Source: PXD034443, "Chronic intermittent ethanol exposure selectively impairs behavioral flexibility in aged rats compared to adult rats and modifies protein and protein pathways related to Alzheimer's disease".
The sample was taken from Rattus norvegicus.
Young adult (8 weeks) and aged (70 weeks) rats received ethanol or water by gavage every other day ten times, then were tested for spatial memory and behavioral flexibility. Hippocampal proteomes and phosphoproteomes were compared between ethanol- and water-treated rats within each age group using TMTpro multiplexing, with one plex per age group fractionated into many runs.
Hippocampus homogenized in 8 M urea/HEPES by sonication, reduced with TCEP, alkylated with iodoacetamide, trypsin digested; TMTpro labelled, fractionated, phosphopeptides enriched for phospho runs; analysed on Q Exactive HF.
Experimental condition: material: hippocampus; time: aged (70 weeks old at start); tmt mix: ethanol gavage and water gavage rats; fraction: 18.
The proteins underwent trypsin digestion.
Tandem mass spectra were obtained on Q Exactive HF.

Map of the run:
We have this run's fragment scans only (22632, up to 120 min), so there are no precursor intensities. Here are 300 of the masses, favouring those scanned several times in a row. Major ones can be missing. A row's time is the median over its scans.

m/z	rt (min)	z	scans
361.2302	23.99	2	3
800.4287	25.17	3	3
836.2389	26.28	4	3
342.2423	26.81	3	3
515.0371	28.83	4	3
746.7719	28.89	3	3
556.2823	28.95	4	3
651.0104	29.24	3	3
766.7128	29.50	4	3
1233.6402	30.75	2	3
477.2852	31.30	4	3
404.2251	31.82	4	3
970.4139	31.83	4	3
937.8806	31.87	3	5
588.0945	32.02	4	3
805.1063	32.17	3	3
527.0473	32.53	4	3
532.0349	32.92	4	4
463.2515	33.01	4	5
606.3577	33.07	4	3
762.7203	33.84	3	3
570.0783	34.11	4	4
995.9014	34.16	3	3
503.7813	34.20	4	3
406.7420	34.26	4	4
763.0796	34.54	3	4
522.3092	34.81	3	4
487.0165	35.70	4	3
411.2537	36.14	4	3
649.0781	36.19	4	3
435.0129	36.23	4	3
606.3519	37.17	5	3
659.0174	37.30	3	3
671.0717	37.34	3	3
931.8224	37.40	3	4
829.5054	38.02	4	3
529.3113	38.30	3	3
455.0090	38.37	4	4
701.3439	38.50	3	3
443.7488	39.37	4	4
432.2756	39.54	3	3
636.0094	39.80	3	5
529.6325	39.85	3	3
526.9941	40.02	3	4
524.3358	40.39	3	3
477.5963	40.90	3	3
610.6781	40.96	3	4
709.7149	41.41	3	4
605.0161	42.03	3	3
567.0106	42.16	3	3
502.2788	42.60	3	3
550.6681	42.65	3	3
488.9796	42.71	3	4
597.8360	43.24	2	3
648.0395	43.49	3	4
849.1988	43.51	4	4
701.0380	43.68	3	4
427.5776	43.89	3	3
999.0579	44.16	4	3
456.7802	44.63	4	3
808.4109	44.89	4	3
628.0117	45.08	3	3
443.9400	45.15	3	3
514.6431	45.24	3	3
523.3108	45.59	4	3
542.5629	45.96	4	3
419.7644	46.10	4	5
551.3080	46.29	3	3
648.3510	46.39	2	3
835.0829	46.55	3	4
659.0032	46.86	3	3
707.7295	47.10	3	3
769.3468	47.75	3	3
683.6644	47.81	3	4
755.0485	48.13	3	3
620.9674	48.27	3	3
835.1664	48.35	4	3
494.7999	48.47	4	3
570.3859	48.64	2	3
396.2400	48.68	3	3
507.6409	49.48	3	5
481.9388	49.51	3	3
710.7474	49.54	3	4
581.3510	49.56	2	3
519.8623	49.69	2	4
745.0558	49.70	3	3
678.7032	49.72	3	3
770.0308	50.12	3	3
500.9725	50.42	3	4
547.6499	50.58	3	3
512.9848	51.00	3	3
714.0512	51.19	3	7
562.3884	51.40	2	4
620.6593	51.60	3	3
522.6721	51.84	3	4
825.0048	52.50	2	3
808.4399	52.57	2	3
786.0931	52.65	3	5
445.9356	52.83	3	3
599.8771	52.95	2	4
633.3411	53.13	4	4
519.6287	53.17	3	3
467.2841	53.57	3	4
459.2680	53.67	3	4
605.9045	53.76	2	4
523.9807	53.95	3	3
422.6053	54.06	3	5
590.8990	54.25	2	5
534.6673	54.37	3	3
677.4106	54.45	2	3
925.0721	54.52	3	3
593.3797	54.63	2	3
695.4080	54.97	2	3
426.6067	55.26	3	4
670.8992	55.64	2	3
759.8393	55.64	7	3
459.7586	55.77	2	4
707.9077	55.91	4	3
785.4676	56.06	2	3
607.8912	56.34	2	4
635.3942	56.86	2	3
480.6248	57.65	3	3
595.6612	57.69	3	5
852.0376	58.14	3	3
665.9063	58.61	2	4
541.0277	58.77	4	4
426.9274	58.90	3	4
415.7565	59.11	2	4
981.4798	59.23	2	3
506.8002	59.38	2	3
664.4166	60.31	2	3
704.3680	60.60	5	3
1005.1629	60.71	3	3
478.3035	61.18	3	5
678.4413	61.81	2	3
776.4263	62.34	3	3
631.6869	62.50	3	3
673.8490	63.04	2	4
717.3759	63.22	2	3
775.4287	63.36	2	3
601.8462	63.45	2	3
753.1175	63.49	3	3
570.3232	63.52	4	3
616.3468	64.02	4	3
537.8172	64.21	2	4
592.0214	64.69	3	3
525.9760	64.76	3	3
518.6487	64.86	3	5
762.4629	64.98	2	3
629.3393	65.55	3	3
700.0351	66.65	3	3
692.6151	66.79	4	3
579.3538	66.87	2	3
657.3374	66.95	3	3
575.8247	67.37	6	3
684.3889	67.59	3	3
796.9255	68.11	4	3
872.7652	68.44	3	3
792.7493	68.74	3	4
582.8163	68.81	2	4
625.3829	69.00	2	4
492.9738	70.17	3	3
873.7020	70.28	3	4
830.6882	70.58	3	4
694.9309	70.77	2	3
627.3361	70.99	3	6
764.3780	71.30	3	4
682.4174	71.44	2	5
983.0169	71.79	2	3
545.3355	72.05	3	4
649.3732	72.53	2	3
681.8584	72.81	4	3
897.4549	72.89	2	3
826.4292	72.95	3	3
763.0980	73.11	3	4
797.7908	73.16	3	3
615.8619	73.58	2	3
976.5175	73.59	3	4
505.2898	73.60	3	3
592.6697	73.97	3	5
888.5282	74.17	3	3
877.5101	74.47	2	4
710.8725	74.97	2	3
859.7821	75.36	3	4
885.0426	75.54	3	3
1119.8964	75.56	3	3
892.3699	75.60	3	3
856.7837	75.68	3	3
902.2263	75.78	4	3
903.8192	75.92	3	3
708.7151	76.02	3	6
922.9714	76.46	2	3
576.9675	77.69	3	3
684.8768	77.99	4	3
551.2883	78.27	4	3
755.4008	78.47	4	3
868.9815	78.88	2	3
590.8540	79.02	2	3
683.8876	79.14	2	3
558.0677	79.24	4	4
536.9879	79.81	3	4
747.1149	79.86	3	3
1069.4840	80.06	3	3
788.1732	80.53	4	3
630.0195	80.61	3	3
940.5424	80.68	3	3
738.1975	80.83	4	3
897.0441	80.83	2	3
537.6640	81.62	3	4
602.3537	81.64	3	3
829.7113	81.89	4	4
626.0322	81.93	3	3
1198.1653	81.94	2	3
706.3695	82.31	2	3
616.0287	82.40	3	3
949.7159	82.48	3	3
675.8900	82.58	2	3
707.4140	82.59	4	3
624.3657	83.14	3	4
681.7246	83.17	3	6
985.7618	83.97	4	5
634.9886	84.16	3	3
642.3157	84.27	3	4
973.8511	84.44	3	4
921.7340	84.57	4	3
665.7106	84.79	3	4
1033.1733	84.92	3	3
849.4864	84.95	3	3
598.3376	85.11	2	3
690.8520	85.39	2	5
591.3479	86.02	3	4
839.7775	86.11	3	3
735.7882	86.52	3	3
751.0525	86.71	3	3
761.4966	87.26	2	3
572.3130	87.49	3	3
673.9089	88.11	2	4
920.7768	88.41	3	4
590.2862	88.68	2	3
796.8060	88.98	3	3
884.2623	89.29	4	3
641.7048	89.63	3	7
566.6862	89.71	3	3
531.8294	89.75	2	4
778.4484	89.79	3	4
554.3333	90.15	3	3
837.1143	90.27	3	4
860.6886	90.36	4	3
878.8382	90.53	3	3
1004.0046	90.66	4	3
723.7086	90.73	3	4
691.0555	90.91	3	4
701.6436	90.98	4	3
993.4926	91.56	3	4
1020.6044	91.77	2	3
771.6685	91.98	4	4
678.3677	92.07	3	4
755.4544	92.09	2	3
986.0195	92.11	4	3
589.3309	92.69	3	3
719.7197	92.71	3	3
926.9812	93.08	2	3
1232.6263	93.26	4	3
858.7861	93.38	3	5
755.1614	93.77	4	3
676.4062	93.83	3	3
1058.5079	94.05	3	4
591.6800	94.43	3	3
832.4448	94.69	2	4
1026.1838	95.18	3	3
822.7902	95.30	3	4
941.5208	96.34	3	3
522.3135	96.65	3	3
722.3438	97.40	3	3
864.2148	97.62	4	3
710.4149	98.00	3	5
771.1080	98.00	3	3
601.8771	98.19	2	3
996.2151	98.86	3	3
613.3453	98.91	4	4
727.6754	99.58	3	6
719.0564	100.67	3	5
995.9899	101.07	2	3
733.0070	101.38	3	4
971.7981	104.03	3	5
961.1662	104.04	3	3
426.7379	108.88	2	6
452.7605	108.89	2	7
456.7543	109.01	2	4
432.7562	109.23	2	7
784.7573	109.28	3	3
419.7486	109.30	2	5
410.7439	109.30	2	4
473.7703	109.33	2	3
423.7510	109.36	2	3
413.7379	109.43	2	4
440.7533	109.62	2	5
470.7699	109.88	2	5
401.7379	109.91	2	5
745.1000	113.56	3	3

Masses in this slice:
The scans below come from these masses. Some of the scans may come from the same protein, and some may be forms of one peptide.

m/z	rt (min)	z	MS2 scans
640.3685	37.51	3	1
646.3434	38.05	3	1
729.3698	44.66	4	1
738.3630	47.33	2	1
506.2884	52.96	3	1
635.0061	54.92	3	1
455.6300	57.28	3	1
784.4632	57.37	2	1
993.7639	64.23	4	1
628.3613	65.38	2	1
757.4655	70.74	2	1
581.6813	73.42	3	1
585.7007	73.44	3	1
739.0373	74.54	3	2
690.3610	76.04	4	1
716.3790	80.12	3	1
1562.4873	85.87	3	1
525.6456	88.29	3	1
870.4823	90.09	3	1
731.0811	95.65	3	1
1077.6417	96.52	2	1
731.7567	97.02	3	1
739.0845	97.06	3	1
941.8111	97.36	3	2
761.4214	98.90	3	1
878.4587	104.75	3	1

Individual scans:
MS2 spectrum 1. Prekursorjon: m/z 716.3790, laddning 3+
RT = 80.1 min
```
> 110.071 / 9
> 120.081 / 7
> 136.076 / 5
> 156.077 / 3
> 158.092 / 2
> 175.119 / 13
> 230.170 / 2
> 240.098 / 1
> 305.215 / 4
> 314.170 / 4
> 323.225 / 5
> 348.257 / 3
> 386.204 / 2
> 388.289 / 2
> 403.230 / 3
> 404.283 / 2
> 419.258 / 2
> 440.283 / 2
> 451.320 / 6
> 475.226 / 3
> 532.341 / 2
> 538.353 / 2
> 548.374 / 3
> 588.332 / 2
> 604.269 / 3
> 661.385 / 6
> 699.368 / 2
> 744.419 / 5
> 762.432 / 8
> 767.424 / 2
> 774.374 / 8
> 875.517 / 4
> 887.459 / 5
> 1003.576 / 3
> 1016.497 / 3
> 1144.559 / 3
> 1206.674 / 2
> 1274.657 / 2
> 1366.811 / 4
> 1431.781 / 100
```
ID: (tmtpro)-NLETLQQELGIEGENR
ID confidence: 0.99
Runners-up: none
From: AFG3 like matrix AAA peptidase subunit 2 (Afg3l2, F1LN92)
What each peak is: y1 at 175.119, y7 at 774.374, b4 at 762.432, b3 at 661.385, y8 at 887.459, b4-H2O at 744.419, b5 at 875.517, tag ion at 305.215, y5 at 604.269, b6 at 1003.576, y4 at 475.226, y9 at 1016.497, y10 at 1144.559, b2 at 532.341, b1 at 419.258, y1-NH3 at 158.092

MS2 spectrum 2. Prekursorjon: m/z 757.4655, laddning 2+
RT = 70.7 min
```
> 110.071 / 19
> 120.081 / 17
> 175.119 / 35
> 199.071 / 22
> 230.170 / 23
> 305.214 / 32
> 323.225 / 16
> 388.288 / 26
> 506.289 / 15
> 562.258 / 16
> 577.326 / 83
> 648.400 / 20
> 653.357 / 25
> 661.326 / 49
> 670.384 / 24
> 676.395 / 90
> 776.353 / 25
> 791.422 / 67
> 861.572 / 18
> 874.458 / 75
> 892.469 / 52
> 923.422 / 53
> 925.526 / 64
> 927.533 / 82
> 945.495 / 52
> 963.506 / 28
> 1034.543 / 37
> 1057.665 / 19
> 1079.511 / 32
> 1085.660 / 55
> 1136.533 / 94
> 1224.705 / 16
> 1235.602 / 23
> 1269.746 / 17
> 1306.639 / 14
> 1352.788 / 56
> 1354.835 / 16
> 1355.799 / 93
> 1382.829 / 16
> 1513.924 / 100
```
ID: (tmtpro)-SNFK(tmtpro)PSLL
ID confidence: 0.70
Runners-up: none
From: AP-2 complex subunit mu (Ap2m1, P84092), if the peptide is right
What each peak is: p at 1513.924, b4 at 1085.660, tag ion at 305.214, b3 at 653.357, a4 at 1057.665, y5 at 861.572, b6 at 1269.746, imm F at 120.081, b7 at 1382.829, a7 at 1354.835, b2 at 506.289

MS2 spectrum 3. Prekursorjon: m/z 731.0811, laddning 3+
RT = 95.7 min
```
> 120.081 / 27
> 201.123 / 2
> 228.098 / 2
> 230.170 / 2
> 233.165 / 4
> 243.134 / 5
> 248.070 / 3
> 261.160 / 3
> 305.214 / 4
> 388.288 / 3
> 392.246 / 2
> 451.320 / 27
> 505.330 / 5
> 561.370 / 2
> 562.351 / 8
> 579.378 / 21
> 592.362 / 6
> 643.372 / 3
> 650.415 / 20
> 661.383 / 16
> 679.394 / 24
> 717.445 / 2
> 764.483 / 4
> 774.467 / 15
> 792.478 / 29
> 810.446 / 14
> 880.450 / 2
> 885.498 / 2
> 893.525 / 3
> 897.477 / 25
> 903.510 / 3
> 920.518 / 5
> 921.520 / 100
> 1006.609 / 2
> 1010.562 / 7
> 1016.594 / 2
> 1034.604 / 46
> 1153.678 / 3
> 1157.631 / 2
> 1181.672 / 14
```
ID: (tmtpro)-SLSSLELFLSC(cam)AQK(tmtpro)
ID confidence: 0.99
Runners-up: none
From: Coiled-coil domain-containing protein 91 (Ccdc91, Q6AY97)
What each peak is: b6 at 921.520, b7 at 1034.604, b5 at 792.478, imm F at 120.081, y1 at 451.320, y5 at 897.477, b4 at 679.394, y2 at 579.378, y3 at 650.415, b4-H2O at 661.383, b5-H2O at 774.467, y4 at 810.446, b8 at 1181.672, y2-NH3 at 562.351, y6 at 1010.562, b3 at 592.362, int. LE at 243.134, b2 at 505.330, int. LF-CO at 233.165, tag ion at 305.214, a5 at 764.483, a6 at 893.525, int. SC(cam) at 248.070, b6-H2O at 903.510, int. LF at 261.160, a8 at 1153.678, b7-H2O at 1016.594, int. LS at 201.123, y7 at 1157.631, b1 at 392.246, y2-H2O at 561.370, y5-NH3 at 880.450, a7 at 1006.609

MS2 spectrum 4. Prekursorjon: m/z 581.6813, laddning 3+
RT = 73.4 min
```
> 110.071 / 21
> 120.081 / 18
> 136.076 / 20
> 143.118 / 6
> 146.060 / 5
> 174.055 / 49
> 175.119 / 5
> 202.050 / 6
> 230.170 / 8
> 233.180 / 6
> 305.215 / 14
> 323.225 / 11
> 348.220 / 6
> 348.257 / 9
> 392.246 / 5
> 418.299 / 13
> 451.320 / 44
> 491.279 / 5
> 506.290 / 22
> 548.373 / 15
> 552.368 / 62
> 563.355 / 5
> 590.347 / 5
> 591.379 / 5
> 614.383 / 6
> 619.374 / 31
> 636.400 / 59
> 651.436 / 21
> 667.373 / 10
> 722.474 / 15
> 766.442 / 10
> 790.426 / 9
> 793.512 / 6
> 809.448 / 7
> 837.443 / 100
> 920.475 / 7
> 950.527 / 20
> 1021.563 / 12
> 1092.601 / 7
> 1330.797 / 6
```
ID: (tmtpro)-SNIW(diox)LAAVTK(tmtpro)
ID confidence: 0.90
Runners-up: none
From: AP-2 complex subunit mu (Ap2m1, P84092)
What each peak is: b4 at 837.443, y2 at 552.368, y1 at 451.320, b3 at 619.374, b2 at 506.290, y3 at 651.436, b5 at 950.527, y4 at 722.474, tag ion at 305.215, b6 at 1021.563, a4 at 809.448, b7 at 1092.601, y5 at 793.512, a3 at 591.379, b1 at 392.246

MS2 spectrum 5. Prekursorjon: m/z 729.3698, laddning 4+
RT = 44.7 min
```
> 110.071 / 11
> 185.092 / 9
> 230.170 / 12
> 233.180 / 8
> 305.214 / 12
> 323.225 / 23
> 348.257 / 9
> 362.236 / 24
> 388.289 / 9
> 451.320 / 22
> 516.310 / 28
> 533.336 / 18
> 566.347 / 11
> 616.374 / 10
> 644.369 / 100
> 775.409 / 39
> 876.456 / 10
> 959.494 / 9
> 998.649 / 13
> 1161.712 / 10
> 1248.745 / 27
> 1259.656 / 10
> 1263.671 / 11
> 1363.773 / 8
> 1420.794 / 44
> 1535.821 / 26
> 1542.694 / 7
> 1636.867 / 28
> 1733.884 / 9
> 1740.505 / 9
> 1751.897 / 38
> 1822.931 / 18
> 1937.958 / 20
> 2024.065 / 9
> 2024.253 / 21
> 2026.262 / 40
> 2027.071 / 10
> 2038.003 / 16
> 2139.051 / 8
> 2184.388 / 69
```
ID: (tmtpro)-GPGQMTTN(deam)ADTDGDSYK(tmtpro)DK(tmtpro)
ID confidence: 0.95
Runners-up: none
From: Beta-adducin (Add2, Q05764)
What each peak is: b4 at 644.369, y7 at 1420.794, b5 at 775.409, y10 at 1751.897, b3 at 516.310, y9 at 1636.867, y5 at 1248.745, y8 at 1535.821, b1 at 362.236, y1 at 451.320, y12 at 1937.958, y11 at 1822.931, y3 at 998.649, tag ion at 305.214, y2 at 566.347, a4 at 616.374, b6 at 876.456, y4 at 1161.712, b7-H2O at 959.494, y10-H2O at 1733.884, y6 at 1363.773

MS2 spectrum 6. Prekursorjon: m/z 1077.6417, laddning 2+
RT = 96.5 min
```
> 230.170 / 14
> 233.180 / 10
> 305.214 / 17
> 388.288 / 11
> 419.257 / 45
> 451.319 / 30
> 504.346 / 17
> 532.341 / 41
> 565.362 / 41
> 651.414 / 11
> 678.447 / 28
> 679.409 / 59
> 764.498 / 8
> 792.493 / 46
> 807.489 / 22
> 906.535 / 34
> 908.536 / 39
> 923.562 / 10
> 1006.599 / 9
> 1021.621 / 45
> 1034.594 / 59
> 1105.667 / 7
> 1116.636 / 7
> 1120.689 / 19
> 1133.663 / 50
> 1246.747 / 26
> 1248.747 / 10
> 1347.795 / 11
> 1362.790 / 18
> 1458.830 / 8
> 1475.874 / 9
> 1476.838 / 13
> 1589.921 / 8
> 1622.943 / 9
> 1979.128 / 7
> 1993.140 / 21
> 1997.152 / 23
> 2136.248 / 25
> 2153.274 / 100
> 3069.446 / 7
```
ID: (tmtpro)-NIFLNQVLTEINK(tmtpro)
ID confidence: 0.99
Runners-up: none
From: Exocyst complex component 4 (Exoc4, Q62824)
What each peak is: b6 at 1034.594, b3 at 679.409, b7 at 1133.663, b4 at 792.493, b1 at 419.257, y6 at 1021.621, b2 at 532.341, y2 at 565.362, y5 at 908.536, b5 at 906.535, y1 at 451.319, y3 at 678.447, b8 at 1246.747, y4 at 807.489, y7 at 1120.689, y9 at 1362.790, a2 at 504.346, tag ion at 305.214, b10 at 1476.838, b9 at 1347.795, a3 at 651.414, y8 at 1248.747, y11 at 1622.943, a6 at 1006.599, y10 at 1475.874, b11 at 1589.921, b10-H2O at 1458.830, a4 at 764.498, b7-NH3 at 1116.636, a7 at 1105.667

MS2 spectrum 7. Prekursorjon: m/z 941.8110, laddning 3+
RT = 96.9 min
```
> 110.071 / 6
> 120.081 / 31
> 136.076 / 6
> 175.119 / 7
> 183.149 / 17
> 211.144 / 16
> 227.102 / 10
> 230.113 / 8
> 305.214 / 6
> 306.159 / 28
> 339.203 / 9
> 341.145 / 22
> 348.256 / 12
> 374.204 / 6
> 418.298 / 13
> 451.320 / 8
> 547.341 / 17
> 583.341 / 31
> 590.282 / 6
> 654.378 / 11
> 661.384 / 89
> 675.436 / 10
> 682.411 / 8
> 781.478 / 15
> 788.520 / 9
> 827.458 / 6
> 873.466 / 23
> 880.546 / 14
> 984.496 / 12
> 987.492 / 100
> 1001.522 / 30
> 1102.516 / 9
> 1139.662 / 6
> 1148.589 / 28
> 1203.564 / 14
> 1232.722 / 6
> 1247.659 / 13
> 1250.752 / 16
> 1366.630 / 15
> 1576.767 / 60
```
ID: (tmtpro)-IENPN(deam)QFVPLYTDPQEVLDMR
ID confidence: 0.95
Runners-up: none
From: Beta-adducin (Add2, Q05764)
What each peak is: y8 at 987.492, b3 at 661.384, y13 at 1576.767, imm F at 120.081, b6 at 1001.522, b7 at 1148.589, y2 at 306.159, b5 at 873.466, int. ENP at 341.145, b2 at 547.341, int. PL-CO at 183.149, int. PL at 211.144, y11 at 1366.630, y10 at 1203.564, b1 at 418.298, b8 at 1247.659, b6-NH3 at 984.496, y9 at 1102.516, y1 at 175.119, imm Y at 136.076, int. PLYTD at 590.282, tag ion at 305.214

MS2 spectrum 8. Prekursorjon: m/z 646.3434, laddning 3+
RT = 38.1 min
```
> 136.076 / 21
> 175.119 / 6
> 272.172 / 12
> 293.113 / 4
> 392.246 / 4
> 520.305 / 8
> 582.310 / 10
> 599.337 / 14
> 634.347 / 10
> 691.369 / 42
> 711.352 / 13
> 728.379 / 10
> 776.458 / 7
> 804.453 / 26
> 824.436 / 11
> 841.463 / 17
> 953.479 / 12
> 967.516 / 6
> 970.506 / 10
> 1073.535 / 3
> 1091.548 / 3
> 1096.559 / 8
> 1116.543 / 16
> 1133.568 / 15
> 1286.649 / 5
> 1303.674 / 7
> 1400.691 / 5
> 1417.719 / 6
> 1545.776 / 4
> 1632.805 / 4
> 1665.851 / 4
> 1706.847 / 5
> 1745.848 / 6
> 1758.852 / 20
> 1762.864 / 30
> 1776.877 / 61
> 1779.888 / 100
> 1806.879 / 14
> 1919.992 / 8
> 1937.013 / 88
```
ID: (tmtpro)-SQNGLYEIENGRPR
ID confidence: 0.99
Runners-up: none
From: ADP-ribose pyrophosphatase, mitochondrial (Nudt9, Q5XIG0)
What each peak is: p at 1937.013, b4 at 691.369, b5 at 804.453, imm Y at 136.076, y7 at 841.463, y9-NH3 at 1116.543, y9 at 1133.568, y5 at 599.337, y6-NH3 at 711.352, y8-NH3 at 953.479, y2 at 272.172, y7-NH3 at 824.436, y6 at 728.379, y8 at 970.506, y5-NH3 at 582.310, b3 at 634.347, b2 at 520.305, b7 at 1096.559, a5 at 776.458, y11 at 1303.674, b6 at 967.516, y1 at 175.119, y12 at 1417.719, y12-NH3 at 1400.691, y11-NH3 at 1286.649, b1 at 392.246, y13 at 1545.776, int. YE at 293.113, b12 at 1665.851

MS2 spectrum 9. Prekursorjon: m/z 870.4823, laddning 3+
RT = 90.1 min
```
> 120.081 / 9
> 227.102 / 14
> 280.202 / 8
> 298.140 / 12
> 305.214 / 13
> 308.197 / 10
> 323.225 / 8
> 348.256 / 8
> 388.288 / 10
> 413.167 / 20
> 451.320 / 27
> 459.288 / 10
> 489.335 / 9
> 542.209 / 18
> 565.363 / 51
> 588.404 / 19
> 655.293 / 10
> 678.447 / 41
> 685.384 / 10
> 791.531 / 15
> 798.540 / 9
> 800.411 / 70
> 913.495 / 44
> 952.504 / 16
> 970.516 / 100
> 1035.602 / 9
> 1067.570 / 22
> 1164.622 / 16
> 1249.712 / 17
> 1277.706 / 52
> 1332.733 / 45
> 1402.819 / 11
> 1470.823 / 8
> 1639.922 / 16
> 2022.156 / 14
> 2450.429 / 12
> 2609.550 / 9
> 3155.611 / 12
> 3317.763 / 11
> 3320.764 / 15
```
ID: no confident match

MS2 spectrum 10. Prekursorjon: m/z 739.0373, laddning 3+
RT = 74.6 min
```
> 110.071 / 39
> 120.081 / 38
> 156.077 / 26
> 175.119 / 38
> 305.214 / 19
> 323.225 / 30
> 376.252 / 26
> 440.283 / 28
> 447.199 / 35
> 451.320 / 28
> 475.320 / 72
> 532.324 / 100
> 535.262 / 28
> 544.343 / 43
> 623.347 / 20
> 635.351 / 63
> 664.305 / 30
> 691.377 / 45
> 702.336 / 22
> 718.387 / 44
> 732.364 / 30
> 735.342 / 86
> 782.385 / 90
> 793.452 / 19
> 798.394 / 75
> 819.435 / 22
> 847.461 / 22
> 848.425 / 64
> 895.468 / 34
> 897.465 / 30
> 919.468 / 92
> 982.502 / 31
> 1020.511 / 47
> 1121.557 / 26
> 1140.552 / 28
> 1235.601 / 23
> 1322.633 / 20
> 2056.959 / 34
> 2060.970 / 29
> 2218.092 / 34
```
ID: (tmtpro)-YSNEVQDMVLSNAVADR
ID confidence: 0.90
Runners-up: none
From: Stalled ribosome sensor GCN1 (Gcn1, F1LRI5)
What each peak is: b4 at 798.394, y1 at 175.119, y7 at 732.364, b5 at 897.465, a1 at 440.283, b7 at 1140.552, tag ion at 305.214

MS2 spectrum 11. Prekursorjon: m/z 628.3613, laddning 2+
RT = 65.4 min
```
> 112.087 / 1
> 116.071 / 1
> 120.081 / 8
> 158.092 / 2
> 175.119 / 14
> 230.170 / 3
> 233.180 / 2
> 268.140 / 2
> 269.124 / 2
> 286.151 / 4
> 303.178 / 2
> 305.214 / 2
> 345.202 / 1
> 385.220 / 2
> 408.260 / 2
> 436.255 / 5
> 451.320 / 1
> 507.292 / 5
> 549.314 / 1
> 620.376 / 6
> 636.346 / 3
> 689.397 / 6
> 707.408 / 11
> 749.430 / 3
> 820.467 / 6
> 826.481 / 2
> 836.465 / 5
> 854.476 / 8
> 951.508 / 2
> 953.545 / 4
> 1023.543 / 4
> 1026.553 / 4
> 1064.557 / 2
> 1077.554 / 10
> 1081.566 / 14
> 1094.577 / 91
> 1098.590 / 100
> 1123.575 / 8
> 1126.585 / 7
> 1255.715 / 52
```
ID: (tmtpro)-MALSFVQR
ID confidence: 0.99
Runners-up: none
From: COP9 signalosome complex subunit 1 (Gps1, P97834)
What each peak is: p at 1255.715, y1 at 175.119, b4 at 707.408, b5 at 854.476, imm F at 120.081, y7 at 820.467, b4-H2O at 689.397, b3 at 620.376, b5-H2O at 836.465, b2 at 507.292, b1 at 436.255, y2-NH3 at 286.151, b6 at 953.545, y5 at 636.346, y6 at 749.430, a5 at 826.481, tag ion at 305.214, y2 at 303.178, a1 at 408.260, y3-NH3 at 385.220, y1-NH3 at 158.092, y4 at 549.314, imm R-NH3 at 112.087

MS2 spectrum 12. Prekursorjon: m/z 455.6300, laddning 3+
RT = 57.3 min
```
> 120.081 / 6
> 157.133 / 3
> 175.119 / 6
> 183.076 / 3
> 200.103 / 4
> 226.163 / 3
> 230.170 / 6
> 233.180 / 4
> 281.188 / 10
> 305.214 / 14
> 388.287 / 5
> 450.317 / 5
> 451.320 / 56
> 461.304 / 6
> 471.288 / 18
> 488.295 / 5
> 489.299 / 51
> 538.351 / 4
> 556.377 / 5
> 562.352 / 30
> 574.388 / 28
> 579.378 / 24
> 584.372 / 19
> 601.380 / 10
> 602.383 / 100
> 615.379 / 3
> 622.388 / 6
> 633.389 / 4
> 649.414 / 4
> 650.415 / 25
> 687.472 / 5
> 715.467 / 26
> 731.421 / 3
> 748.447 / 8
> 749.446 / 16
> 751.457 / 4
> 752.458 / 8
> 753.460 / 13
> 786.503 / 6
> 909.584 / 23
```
ID: (tmtpro)-PSLLAQK(tmtpro)
ID confidence: 0.98
Runners-up: none
From: AP-2 complex subunit mu (Ap2m1, P84092)
What each peak is: b3 at 602.383, y1 at 451.320, b2 at 489.299, y2-NH3 at 562.352, a3 at 574.388, b4 at 715.467, y3 at 650.415, y2 at 579.378, b3-H2O at 584.372, b2-H2O at 471.288, tag ion at 305.214, a2 at 461.304, b5 at 786.503, a4 at 687.472, y3-NH3 at 633.389, int. AQ at 200.103, y1²⁺ at 226.163

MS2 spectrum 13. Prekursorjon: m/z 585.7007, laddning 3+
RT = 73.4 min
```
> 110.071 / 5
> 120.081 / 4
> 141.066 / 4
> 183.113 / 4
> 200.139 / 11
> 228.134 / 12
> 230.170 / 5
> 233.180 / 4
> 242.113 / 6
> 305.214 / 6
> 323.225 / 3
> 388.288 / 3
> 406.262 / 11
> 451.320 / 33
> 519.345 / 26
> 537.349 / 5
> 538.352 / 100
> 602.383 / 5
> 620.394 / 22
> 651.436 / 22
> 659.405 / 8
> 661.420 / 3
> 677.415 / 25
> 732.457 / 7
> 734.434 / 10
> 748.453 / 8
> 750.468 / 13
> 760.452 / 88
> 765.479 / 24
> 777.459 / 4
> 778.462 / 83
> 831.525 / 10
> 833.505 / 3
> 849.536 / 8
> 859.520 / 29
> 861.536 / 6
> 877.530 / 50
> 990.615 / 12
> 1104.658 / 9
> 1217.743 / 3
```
ID: (tmtpro)-TITGTVLNISK(tmtpro)
ID confidence: 0.99
Runners-up: none
From: Ribosomal L1 domain-containing protein 1 (Rsl1d1, Q7TQ86)
What each peak is: y2 at 538.352, b5-H2O at 760.452, b5 at 778.462, b6 at 877.530, y1 at 451.320, b6-H2O at 859.520, b2 at 519.345, b4 at 677.415, y4 at 765.479, b3 at 620.394, y3 at 651.436, a5 at 750.468, int. LN at 228.134, b7 at 990.615, int. LN-CO at 200.139, b1 at 406.262, b8 at 1104.658, y4-NH3 at 748.453, b4-H2O at 659.405, a6 at 849.536, tag ion at 305.214, y5-NH3 at 861.536, b3-H2O at 602.383, b9 at 1217.743

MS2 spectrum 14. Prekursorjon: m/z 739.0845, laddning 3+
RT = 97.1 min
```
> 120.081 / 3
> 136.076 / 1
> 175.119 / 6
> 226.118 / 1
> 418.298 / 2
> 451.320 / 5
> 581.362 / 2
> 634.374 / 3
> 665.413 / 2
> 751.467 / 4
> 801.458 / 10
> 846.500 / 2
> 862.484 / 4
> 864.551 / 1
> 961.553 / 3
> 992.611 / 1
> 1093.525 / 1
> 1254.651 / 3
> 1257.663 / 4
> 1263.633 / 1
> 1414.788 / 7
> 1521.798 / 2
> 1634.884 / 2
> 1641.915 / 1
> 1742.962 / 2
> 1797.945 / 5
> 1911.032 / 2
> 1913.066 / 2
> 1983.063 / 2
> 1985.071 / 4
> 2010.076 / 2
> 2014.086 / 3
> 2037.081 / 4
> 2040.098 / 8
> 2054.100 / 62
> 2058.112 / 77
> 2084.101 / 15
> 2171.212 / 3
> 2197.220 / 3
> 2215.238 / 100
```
ID: (tmtpro)-LYIGLAGLATDVQTVAQR with a sodium ion in place of a proton (+21.982 Da) (unlocalised)
ID confidence: 0.40
Runners-up: none
From: Proteasome subunit beta type-3 (Psmb3, P40112), if the peptide is right
What each peak is: p at 2215.238, y7 at 801.458, b11 at 1414.788, y1 at 175.119, y17 at 1797.945, b4 at 751.467, b1 at 418.298, b14 at 1742.962, b2 at 581.362, y15 at 1521.798, b16 at 1913.066, y16 at 1634.884, y10-NH3 at 1093.525, b13 at 1641.915, b7 at 992.611, b5 at 864.551, y12-NH3 at 1263.633, imm Y at 136.076

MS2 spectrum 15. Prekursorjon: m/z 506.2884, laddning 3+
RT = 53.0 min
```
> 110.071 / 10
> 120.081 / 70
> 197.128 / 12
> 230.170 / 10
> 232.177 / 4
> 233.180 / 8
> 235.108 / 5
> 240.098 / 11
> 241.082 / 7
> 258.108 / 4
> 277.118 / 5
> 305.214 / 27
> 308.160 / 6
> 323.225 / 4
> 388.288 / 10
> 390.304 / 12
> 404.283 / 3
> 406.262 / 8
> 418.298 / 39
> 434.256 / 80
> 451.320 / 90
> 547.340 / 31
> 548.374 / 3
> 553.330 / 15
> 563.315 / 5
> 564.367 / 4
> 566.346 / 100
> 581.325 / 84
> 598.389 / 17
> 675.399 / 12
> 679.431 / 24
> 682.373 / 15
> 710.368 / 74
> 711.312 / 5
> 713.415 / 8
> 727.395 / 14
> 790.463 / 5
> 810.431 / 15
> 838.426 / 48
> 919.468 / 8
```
ID: (tmtpro)-IEQEDFK(tmtpro)
ID confidence: 0.95
Runners-up: none
From: Rap guanine nucleotide exchange factor 4 (Rapgef4, D3KR63)
What each peak is: y1 at 451.320, imm F at 120.081, b1 at 418.298, b2 at 547.340, tag ion at 305.214, y2 at 598.389, b3 at 675.399, a1 at 390.304, y3 at 713.415, b5 at 919.468

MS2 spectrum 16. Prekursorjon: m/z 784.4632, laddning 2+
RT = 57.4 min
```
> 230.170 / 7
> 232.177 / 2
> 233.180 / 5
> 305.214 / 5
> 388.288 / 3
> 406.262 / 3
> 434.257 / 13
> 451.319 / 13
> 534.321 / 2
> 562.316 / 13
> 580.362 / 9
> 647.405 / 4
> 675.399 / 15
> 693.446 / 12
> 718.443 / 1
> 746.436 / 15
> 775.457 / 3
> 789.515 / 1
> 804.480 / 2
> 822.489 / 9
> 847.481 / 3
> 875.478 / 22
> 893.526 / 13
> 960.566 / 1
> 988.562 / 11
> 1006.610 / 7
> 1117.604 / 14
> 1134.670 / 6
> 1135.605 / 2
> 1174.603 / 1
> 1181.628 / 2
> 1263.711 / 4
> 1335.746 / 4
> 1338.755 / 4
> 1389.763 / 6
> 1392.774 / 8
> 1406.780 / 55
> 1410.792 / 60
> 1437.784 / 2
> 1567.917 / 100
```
ID: (tmtpro)-EQLAELEK(tmtpro)
ID confidence: 0.99
Runners-up: none
From: Rap guanine nucleotide exchange factor 4 (Rapgef4, D3KR63)
What each peak is: p at 1567.917, b5 at 875.478, b3 at 675.399, b4 at 746.436, b7 at 1117.604, y5 at 893.526, b1 at 434.257, b2 at 562.316, y1 at 451.319, y3 at 693.446, b6 at 988.562, y4 at 822.489, y2 at 580.362, y6 at 1006.610, y7 at 1134.670, tag ion at 305.214, a3 at 647.405, p-H2O²⁺ at 775.457, a5 at 847.481, a1 at 406.262, a2 at 534.321, y4-H2O at 804.480, a6 at 960.566, a4 at 718.443

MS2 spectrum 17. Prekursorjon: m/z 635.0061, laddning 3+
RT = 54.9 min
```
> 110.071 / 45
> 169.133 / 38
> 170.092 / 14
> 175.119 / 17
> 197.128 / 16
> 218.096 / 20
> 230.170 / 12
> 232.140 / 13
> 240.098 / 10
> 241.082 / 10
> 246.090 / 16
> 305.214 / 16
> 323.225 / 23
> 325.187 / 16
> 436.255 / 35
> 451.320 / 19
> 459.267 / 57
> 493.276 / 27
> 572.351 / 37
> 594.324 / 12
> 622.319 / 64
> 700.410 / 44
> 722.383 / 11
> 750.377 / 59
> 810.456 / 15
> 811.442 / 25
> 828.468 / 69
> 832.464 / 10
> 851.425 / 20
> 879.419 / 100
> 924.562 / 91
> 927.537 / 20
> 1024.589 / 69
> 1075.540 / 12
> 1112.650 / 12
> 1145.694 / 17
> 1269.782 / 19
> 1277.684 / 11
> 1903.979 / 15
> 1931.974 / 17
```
ID: (tmtpro)-MGEQEPVQQLGAVGR
ID confidence: 0.99
Runners-up: none
From: Immunoglobulin superfamily member 1 (Igsf1, Q925N6)
What each peak is: b5 at 879.419, y8 at 828.468, y10 at 1024.589, b3 at 622.319, b4 at 750.377, y5 at 459.267, y7 at 700.410, int. PV-CO at 169.133, y6 at 572.351, b1 at 436.255, b2 at 493.276, y8-NH3 at 811.442, y9 at 927.537, a5 at 851.425, y1 at 175.119, int. PVQ at 325.187, int. PV at 197.128, tag ion at 305.214, y2 at 232.140, a3 at 594.324, b7 at 1075.540, a4 at 722.383

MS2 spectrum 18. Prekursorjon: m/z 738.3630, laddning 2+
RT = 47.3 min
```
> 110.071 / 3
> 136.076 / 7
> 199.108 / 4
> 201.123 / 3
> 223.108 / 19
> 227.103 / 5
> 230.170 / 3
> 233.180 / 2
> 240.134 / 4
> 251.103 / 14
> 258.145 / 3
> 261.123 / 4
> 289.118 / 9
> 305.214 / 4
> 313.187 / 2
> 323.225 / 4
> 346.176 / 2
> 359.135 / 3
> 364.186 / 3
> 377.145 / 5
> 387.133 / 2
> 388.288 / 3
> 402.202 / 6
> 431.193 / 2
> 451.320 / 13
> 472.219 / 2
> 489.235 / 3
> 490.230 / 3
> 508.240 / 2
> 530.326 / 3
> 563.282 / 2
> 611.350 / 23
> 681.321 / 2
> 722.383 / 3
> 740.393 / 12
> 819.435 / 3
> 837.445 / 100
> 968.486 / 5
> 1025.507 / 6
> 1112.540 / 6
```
ID: SYLSGMPEC(cam)K(tmtpro)
ID confidence: 0.99
Runners-up: none
From: AP-2 complex subunit mu (Ap2m1, P84092)
What each peak is: y4 at 837.445, y2 at 611.350, a2 at 223.108, b2 at 251.103, y1 at 451.320, y3 at 740.393, imm Y at 136.076, y6 at 1025.507, y7 at 1112.540, int. PE at 227.103, y5 at 968.486, int. LSG-H2O at 240.134, int. PE-CO at 199.108, tag ion at 305.214, b3 at 364.186, b5-H2O at 490.230, int. LSG at 258.145, y4-H2O at 819.435, int. LS at 201.123, y3-H2O at 722.383, b3-H2O at 346.176, b5 at 508.240, int. PEC(cam) at 387.133

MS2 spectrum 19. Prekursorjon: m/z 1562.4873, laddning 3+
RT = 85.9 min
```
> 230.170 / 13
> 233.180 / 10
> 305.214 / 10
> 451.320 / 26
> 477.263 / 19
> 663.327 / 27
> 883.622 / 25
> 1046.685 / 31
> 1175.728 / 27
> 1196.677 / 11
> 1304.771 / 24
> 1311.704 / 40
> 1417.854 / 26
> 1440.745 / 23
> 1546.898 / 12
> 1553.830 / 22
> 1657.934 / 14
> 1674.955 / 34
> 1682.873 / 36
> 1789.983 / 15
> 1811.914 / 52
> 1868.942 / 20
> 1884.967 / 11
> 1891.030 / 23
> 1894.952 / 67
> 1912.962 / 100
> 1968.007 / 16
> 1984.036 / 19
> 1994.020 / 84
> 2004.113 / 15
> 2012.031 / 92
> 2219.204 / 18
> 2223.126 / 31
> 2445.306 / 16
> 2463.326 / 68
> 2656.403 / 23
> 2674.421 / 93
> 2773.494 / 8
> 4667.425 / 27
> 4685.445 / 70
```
ID: (tmtpro)-GDADTK(tmtpro)DELEETVPNPFSQLTDQELEEYK(tmtpro)K(tmtpro)
ID confidence: 0.99
Runners-up: none
From: Beta-adducin (Add2, Q05764)
What each peak is: b12 at 1912.962, y17 at 2674.421, b13 at 2012.031, b13-H2O at 1994.020, p at 4685.445, y15 at 2463.326, b12-H2O at 1894.952, b11 at 1811.914, b7 at 1311.704, b10 at 1682.873, y8 at 1674.955, b15 at 2223.126, y3 at 1046.685, y4 at 1175.728, b4 at 663.327, y6 at 1417.854, y1 at 451.320, y2 at 883.622, y5 at 1304.771, y10 at 1891.030, y17-H2O at 2656.403, b8 at 1440.745, b9 at 1553.830, b2 at 477.263, a13 at 1984.036, y13 at 2219.204, y15-H2O at 2445.306, y9 at 1789.983, y11 at 2004.113, y8-NH3 at 1657.934, y7 at 1546.898, a12 at 1884.967, b6 at 1196.677, tag ion at 305.214, y18 at 2773.494

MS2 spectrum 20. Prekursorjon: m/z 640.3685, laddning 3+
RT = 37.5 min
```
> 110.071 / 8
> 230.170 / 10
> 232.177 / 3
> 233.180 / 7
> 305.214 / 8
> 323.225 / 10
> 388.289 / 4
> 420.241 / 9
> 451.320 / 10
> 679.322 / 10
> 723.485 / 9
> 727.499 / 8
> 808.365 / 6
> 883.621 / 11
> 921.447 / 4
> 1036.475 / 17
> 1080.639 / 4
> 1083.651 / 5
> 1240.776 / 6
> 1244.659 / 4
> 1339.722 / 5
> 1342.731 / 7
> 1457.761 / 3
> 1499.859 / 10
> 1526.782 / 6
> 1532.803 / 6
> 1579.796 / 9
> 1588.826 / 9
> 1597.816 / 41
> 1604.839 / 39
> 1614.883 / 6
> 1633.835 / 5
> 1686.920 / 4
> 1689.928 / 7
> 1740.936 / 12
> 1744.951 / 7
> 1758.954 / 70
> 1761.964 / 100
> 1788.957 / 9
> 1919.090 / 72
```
ID: (tmtpro)-N(deam)GSDELDK(tmtpro)K(tmtpro)
ID confidence: 0.85
Runners-up: none
From: Kinectin 1 (Ktn1, A0A8I6A4W2)
What each peak is: p at 1919.090, b7 at 1036.475, y2 at 883.621, b4 at 679.322, y8 at 1499.859, y1 at 451.320, b1 at 420.241, tag ion at 305.214, b5 at 808.365, y5 at 1240.776, b6 at 921.447

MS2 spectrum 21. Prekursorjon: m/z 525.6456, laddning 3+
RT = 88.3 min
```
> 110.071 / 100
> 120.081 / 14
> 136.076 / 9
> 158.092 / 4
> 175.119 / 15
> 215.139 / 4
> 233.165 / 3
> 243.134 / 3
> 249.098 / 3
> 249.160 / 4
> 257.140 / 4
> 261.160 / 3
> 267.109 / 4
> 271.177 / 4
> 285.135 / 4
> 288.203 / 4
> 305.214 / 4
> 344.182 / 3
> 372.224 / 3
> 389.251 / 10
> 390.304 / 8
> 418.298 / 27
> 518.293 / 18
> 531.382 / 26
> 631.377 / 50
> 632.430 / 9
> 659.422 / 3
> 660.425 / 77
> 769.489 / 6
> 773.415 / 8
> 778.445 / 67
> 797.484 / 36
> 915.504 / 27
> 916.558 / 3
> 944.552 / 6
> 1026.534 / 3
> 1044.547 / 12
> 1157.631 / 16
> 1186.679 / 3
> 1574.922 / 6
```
ID: (tmtpro)-ILEHFLETIR
ID confidence: 0.99
Runners-up: none
From: Rap guanine nucleotide exchange factor 4 (Rapgef4, D3KR63)
What each peak is: imm H at 110.071, b3 at 660.425, y6 at 778.445, y5 at 631.377, b4 at 797.484, b1 at 418.298, y7 at 915.504, b2 at 531.382, y4 at 518.293, y9 at 1157.631, y1 at 175.119, imm F at 120.081, y8 at 1044.547, y3 at 389.251, a3 at 632.430, a1 at 390.304, p at 1574.922, a4 at 769.489, b5 at 944.552, y2-NH3 at 271.177, int. HF at 285.135, y2 at 288.203, int. HF-CO at 257.140, y1-NH3 at 158.092, int. EH at 267.109, tag ion at 305.214, int. TI at 215.139, y8-H2O at 1026.534, int. FL-CO at 233.165, y3-NH3 at 372.224, a5 at 916.558, int. LE at 243.134, int. FL at 261.160, b7 at 1186.679, int. EH-H2O at 249.098, int. LET at 344.182

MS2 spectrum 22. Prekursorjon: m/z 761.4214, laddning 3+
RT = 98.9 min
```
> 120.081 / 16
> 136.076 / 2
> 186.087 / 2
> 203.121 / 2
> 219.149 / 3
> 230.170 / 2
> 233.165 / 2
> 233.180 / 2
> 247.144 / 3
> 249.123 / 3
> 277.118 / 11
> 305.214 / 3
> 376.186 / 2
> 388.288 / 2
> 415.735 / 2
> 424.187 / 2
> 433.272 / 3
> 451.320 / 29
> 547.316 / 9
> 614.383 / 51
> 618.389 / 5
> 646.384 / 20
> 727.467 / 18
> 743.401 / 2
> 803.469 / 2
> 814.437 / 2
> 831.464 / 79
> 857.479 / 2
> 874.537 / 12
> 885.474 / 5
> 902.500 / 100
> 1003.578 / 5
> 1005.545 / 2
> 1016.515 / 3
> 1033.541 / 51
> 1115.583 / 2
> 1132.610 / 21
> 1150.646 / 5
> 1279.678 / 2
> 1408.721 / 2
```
ID: (tmtpro)-QNVNAAMVFEFLYK(tmtpro)
ID confidence: 0.99
Runners-up: none
From: AP-2 complex subunit mu (Ap2m1, P84092)
What each peak is: b6 at 902.500, b5 at 831.464, y2 at 614.383, b7 at 1033.541, y1 at 451.320, b8 at 1132.610, b3 at 646.384, y3 at 727.467, imm F at 120.081, y4 at 874.537, int. FE at 277.118, b2 at 547.316, b6-NH3 at 885.474, y6 at 1150.646, y5 at 1003.578, a3 at 618.389, int. FE-CO at 249.123, int. VF at 247.144, b7-NH3 at 1016.515, b1 at 433.272, tag ion at 305.214, int. VF-CO at 219.149, b5-NH3 at 814.437, int. FEF at 424.187, int. VFE at 376.186, b4-NH3 at 743.401, a7 at 1005.545, b9 at 1279.678, b10 at 1408.721, int. NA at 186.087, a5 at 803.469, imm Y at 136.076, b8-NH3 at 1115.583

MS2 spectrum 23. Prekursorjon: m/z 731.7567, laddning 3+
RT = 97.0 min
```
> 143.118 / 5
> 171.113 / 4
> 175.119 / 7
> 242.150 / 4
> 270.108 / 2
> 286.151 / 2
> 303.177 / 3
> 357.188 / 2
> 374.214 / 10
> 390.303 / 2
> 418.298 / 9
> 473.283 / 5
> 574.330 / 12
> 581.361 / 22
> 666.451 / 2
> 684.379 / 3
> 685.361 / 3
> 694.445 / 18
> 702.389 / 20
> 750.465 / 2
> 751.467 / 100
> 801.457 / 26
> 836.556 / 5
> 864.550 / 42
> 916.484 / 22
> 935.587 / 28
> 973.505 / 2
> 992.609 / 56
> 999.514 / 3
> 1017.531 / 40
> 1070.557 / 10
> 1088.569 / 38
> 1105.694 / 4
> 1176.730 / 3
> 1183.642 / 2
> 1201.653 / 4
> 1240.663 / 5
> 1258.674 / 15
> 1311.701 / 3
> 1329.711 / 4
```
ID: (tmtpro)-LYIGLAGLATDVQTVAQR
ID confidence: 0.99
Runners-up: none
From: Proteasome subunit beta type-3 (Psmb3, P40112)
What each peak is: b4 at 751.467, b7 at 992.609, b5 at 864.550, y9 at 1017.531, y10 at 1088.569, b6 at 935.587, y7 at 801.457, b2 at 581.361, y8 at 916.484, y6 at 702.389, b3 at 694.445, y12 at 1258.674, y5 at 574.330, y3 at 374.214, y10-H2O at 1070.557, b1 at 418.298, y1 at 175.119, a5 at 836.556, y4 at 473.283, int. IG-CO at 143.118, y12-H2O at 1240.663, int. GLA at 242.150, y11 at 1201.653, y13 at 1329.711, b8 at 1105.694, int. IG at 171.113, y2 at 303.177, y9-H2O at 999.514, y6-NH3 at 685.361, b9 at 1176.730, y6-H2O at 684.379, y13-H2O at 1311.701, y11-H2O at 1183.642, a3 at 666.451, y2-NH3 at 286.151, a1 at 390.303, y3-NH3 at 357.188

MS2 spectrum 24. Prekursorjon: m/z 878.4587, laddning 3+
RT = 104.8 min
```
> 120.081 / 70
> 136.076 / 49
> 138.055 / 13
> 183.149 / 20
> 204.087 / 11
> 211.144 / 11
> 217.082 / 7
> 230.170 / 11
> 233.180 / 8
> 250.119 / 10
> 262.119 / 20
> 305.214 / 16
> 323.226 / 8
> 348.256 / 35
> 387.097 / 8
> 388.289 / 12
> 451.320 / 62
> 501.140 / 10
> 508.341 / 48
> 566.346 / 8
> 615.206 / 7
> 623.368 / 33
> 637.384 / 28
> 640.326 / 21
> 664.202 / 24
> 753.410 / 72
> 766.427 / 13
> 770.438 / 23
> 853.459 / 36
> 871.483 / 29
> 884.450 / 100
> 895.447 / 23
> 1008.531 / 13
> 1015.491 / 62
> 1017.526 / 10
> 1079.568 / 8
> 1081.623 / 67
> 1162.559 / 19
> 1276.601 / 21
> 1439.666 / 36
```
ID: (tmtpro)-DGYIMMFNYLPITFGDK(tmtpro)
ID confidence: 0.99
Runners-up: none
From: Stalled ribosome sensor GCN1 (Gcn1, F1LRI5)
What each peak is: b5 at 884.450, b4 at 753.410, imm F at 120.081, y7 at 1081.623, y1 at 451.320, b6 at 1015.491, imm Y at 136.076, b9 at 1439.666, y3 at 623.368, y5 at 871.483, y4 at 770.438, b3 at 640.326, b8 at 1276.601, int. FN at 262.119, int. LP-CO at 183.149, b7 at 1162.559, tag ion at 305.214, int. LP at 211.144, y2 at 566.346

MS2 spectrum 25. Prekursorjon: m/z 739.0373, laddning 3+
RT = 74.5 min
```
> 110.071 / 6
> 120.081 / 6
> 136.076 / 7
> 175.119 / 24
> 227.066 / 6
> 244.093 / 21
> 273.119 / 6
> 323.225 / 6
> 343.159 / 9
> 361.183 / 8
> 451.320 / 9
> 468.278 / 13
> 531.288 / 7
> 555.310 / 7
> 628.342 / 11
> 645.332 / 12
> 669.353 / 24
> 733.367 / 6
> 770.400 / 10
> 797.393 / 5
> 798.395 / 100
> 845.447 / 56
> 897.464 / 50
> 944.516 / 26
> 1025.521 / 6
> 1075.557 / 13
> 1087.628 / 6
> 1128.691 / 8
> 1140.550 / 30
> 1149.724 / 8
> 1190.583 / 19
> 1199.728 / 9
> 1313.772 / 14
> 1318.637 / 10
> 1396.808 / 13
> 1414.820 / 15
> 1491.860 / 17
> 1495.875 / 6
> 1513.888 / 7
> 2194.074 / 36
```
Same precursor as scan 10 and at about the same time. Shared peaks include scan 10's b4, b5, b7 and y1.
ID: (tmtpro)-YSNEVQDMVLSNAVADR
ID confidence: 0.99
Runners-up: none
From: Stalled ribosome sensor GCN1 (Gcn1, F1LRI5)
What each peak is: b4 at 798.395, y8 at 845.447, b5 at 897.464, b7 at 1140.550, y9 at 944.516, b3 at 669.353, y1 at 175.119, int. NE at 244.093, y11 at 1190.583, y10 at 1075.557, b1 at 468.278, y6 at 645.332, a4 at 770.400, y12 at 1318.637, int. NEV at 343.159, y3 at 361.183, y5 at 531.288, b2 at 555.310, imm Y at 136.076, y2-NH3 at 273.119, p-NH3³⁺ at 733.367, b6 at 1025.521

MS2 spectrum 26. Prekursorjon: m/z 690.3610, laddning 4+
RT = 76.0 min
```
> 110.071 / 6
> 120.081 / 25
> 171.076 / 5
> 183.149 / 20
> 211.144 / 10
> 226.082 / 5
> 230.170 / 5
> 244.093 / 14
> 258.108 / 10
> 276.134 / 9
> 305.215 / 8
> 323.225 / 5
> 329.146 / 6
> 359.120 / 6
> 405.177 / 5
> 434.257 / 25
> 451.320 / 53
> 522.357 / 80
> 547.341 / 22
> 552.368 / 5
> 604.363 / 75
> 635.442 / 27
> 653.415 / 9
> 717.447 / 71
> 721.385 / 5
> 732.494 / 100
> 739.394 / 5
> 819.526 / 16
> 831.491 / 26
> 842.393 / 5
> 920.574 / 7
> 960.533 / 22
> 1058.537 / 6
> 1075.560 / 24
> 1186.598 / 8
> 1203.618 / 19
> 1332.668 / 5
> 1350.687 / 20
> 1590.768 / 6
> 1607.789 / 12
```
ID: (tmtpro)-EIGINEDQFQEAC(cam)TSPLAK(tmtpro)
ID confidence: 0.99
Runners-up: none
From: Cilia- and flagella-associated protein 36 (Cfap36, Q4V8E4)
What each peak is: y4 at 732.494, y2 at 522.357, b3 at 604.363, b4 at 717.447, y1 at 451.320, y3 at 635.442, b5 at 831.491, imm F at 120.081, b1 at 434.257, b7 at 1075.560, b2 at 547.341, b6 at 960.533, b9 at 1350.687, int. PL-CO at 183.149, b8 at 1203.618, y5 at 819.526, int. NE at 244.093, b11 at 1607.789, int. QE at 258.108, int. PL at 211.144, int. QF at 276.134, tag ion at 305.215, b8-NH3 at 1186.598, y6 at 920.574, int. QEA at 329.146, b7-NH3 at 1058.537, b11-NH3 at 1590.768, int. NED at 359.120, b9-H2O at 1332.668, int. NE-H2O at 226.082, int. FQE at 405.177

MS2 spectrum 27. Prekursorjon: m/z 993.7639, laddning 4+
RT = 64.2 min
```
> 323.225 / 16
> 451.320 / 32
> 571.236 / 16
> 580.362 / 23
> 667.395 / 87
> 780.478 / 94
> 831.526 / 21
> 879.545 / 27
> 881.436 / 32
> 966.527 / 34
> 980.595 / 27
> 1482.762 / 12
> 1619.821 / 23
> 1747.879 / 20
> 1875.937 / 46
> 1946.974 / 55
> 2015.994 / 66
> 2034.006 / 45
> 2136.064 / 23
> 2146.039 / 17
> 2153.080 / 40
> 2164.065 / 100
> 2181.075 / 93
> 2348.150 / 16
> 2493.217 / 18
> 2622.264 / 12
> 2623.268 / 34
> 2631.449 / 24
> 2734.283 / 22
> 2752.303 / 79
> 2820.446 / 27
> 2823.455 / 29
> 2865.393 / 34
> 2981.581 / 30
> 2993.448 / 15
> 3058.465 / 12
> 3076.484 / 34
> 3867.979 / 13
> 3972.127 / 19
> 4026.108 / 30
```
ID: (tmtpro)-SQVEQLNHQNHQQASFPSQEELQTVISEK(tmtpro)
ID confidence: 0.99
Runners-up: none
From: Kinectin 1 (Ktn1, A0A8I6A4W2)
What each peak is: b16-NH3 at 2164.065, y4 at 780.478, b16 at 2181.075, y3 at 667.395, b15-H2O at 2015.994, b14 at 1946.974, b13 at 1875.937, b15 at 2034.006, a16 at 2153.080, b24-NH3 at 3076.484, b20 13C at 2623.268, y1 at 451.320, y5 at 879.545, y6 at 980.595, y2 at 580.362, b11 at 1619.821, b21-NH3 at 2734.283, b12 at 1747.879, b19 at 2493.217, int. PSQEE at 571.236, b18-NH3 at 2348.150, b20 at 2622.264, b10 at 1482.762

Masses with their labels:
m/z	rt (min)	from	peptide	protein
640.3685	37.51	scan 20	(tmtpro)-N(deam)GSDELDK(tmtpro)K(tmtpro)	Ktn1
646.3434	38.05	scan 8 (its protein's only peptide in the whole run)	(tmtpro)-SQNGLYEIENGRPR	Nudt9 (rests on one peptide)
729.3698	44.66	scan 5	(tmtpro)-GPGQMTTN(deam)ADTDGDSYK(tmtpro)DK(tmtpro)	Add2
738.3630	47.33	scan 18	SYLSGMPEC(cam)K(tmtpro)	Ap2m1
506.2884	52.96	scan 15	(tmtpro)-IEQEDFK(tmtpro)	Rapgef4
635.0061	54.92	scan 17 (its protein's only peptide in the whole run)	(tmtpro)-MGEQEPVQQLGAVGR	Igsf1 (rests on one peptide)
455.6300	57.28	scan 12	(tmtpro)-PSLLAQK(tmtpro)	Ap2m1
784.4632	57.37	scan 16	(tmtpro)-EQLAELEK(tmtpro)	Rapgef4
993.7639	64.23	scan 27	(tmtpro)-SQVEQLNHQNHQQASFPSQEELQTVISEK(tmtpro)	Ktn1
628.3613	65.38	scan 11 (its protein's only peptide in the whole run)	(tmtpro)-MALSFVQR	Gps1 (rests on one peptide)
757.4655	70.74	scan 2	(tmtpro)-SNFK(tmtpro)PSLL (uncertain)	Ap2m1, if the peptide is right
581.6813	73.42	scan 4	(tmtpro)-SNIW(diox)LAAVTK(tmtpro)	Ap2m1
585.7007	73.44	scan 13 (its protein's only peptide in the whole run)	(tmtpro)-TITGTVLNISK(tmtpro)	Rsl1d1 (rests on one peptide)
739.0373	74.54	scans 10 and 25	(tmtpro)-YSNEVQDMVLSNAVADR	Gcn1
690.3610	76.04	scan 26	(tmtpro)-EIGINEDQFQEAC(cam)TSPLAK(tmtpro)	Cfap36
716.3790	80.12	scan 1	(tmtpro)-NLETLQQELGIEGENR	Afg3l2
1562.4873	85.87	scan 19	(tmtpro)-GDADTK(tmtpro)DELEETVPNPFSQLTDQELEEYK(tmtpro)K(tmtpro)	Add2
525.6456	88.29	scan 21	(tmtpro)-ILEHFLETIR	Rapgef4
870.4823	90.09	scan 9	unknown	-
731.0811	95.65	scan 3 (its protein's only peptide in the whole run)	(tmtpro)-SLSSLELFLSC(cam)AQK(tmtpro)	Ccdc91 (rests on one peptide)
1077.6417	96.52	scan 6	(tmtpro)-NIFLNQVLTEINK(tmtpro)	Exoc4
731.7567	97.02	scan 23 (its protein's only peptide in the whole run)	(tmtpro)-LYIGLAGLATDVQTVAQR	Psmb3 (rests on one peptide)
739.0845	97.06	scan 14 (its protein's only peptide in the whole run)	(tmtpro)-LYIGLAGLATDVQTVAQR and a sodium ion in place of a proton (+21.982 Da), position not fixed by the fragments (only a guess)	Psmb3, if the peptide is right (rests on one peptide)
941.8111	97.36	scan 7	(tmtpro)-IENPN(deam)QFVPLYTDPQEVLDMR	Add2
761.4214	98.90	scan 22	(tmtpro)-QNVNAAMVFEFLYK(tmtpro)	Ap2m1
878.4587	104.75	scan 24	(tmtpro)-DGYIMMFNYLPITFGDK(tmtpro)	Gcn1

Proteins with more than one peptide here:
- Scans 4, 12, 18 and 22: 4 peptides of AP-2 complex subunit mu (Ap2m1, P84092). These scans cover residues 61-84, 204-213 and 313-319 of its 435 residues. Scan 2 may belong here too.
- Scans 5, 7 and 19: 3 peptides of Beta-adducin (Add2, Q05764). These scans cover residues 479-499, 541-570 and 664-682 of its 725 residues.
- Scans 10, 24 and 25: 2 peptides of Stalled ribosome sensor GCN1 (Gcn1, F1LRI5). These scans cover residues 1754-1770 and 2505-2521 of its 2671 residues.
- Scans 15, 16 and 21: 3 peptides of Rap guanine nucleotide exchange factor 4 (Rapgef4, D3KR63). These scans cover residues 138-144, 508-517 and 621-628 of its 1011 residues.
- Scans 20 and 27: 2 peptides of Kinectin 1 (Ktn1, A0A8I6A4W2). These scans cover residues 172-180 and 950-978 of its 1325 residues.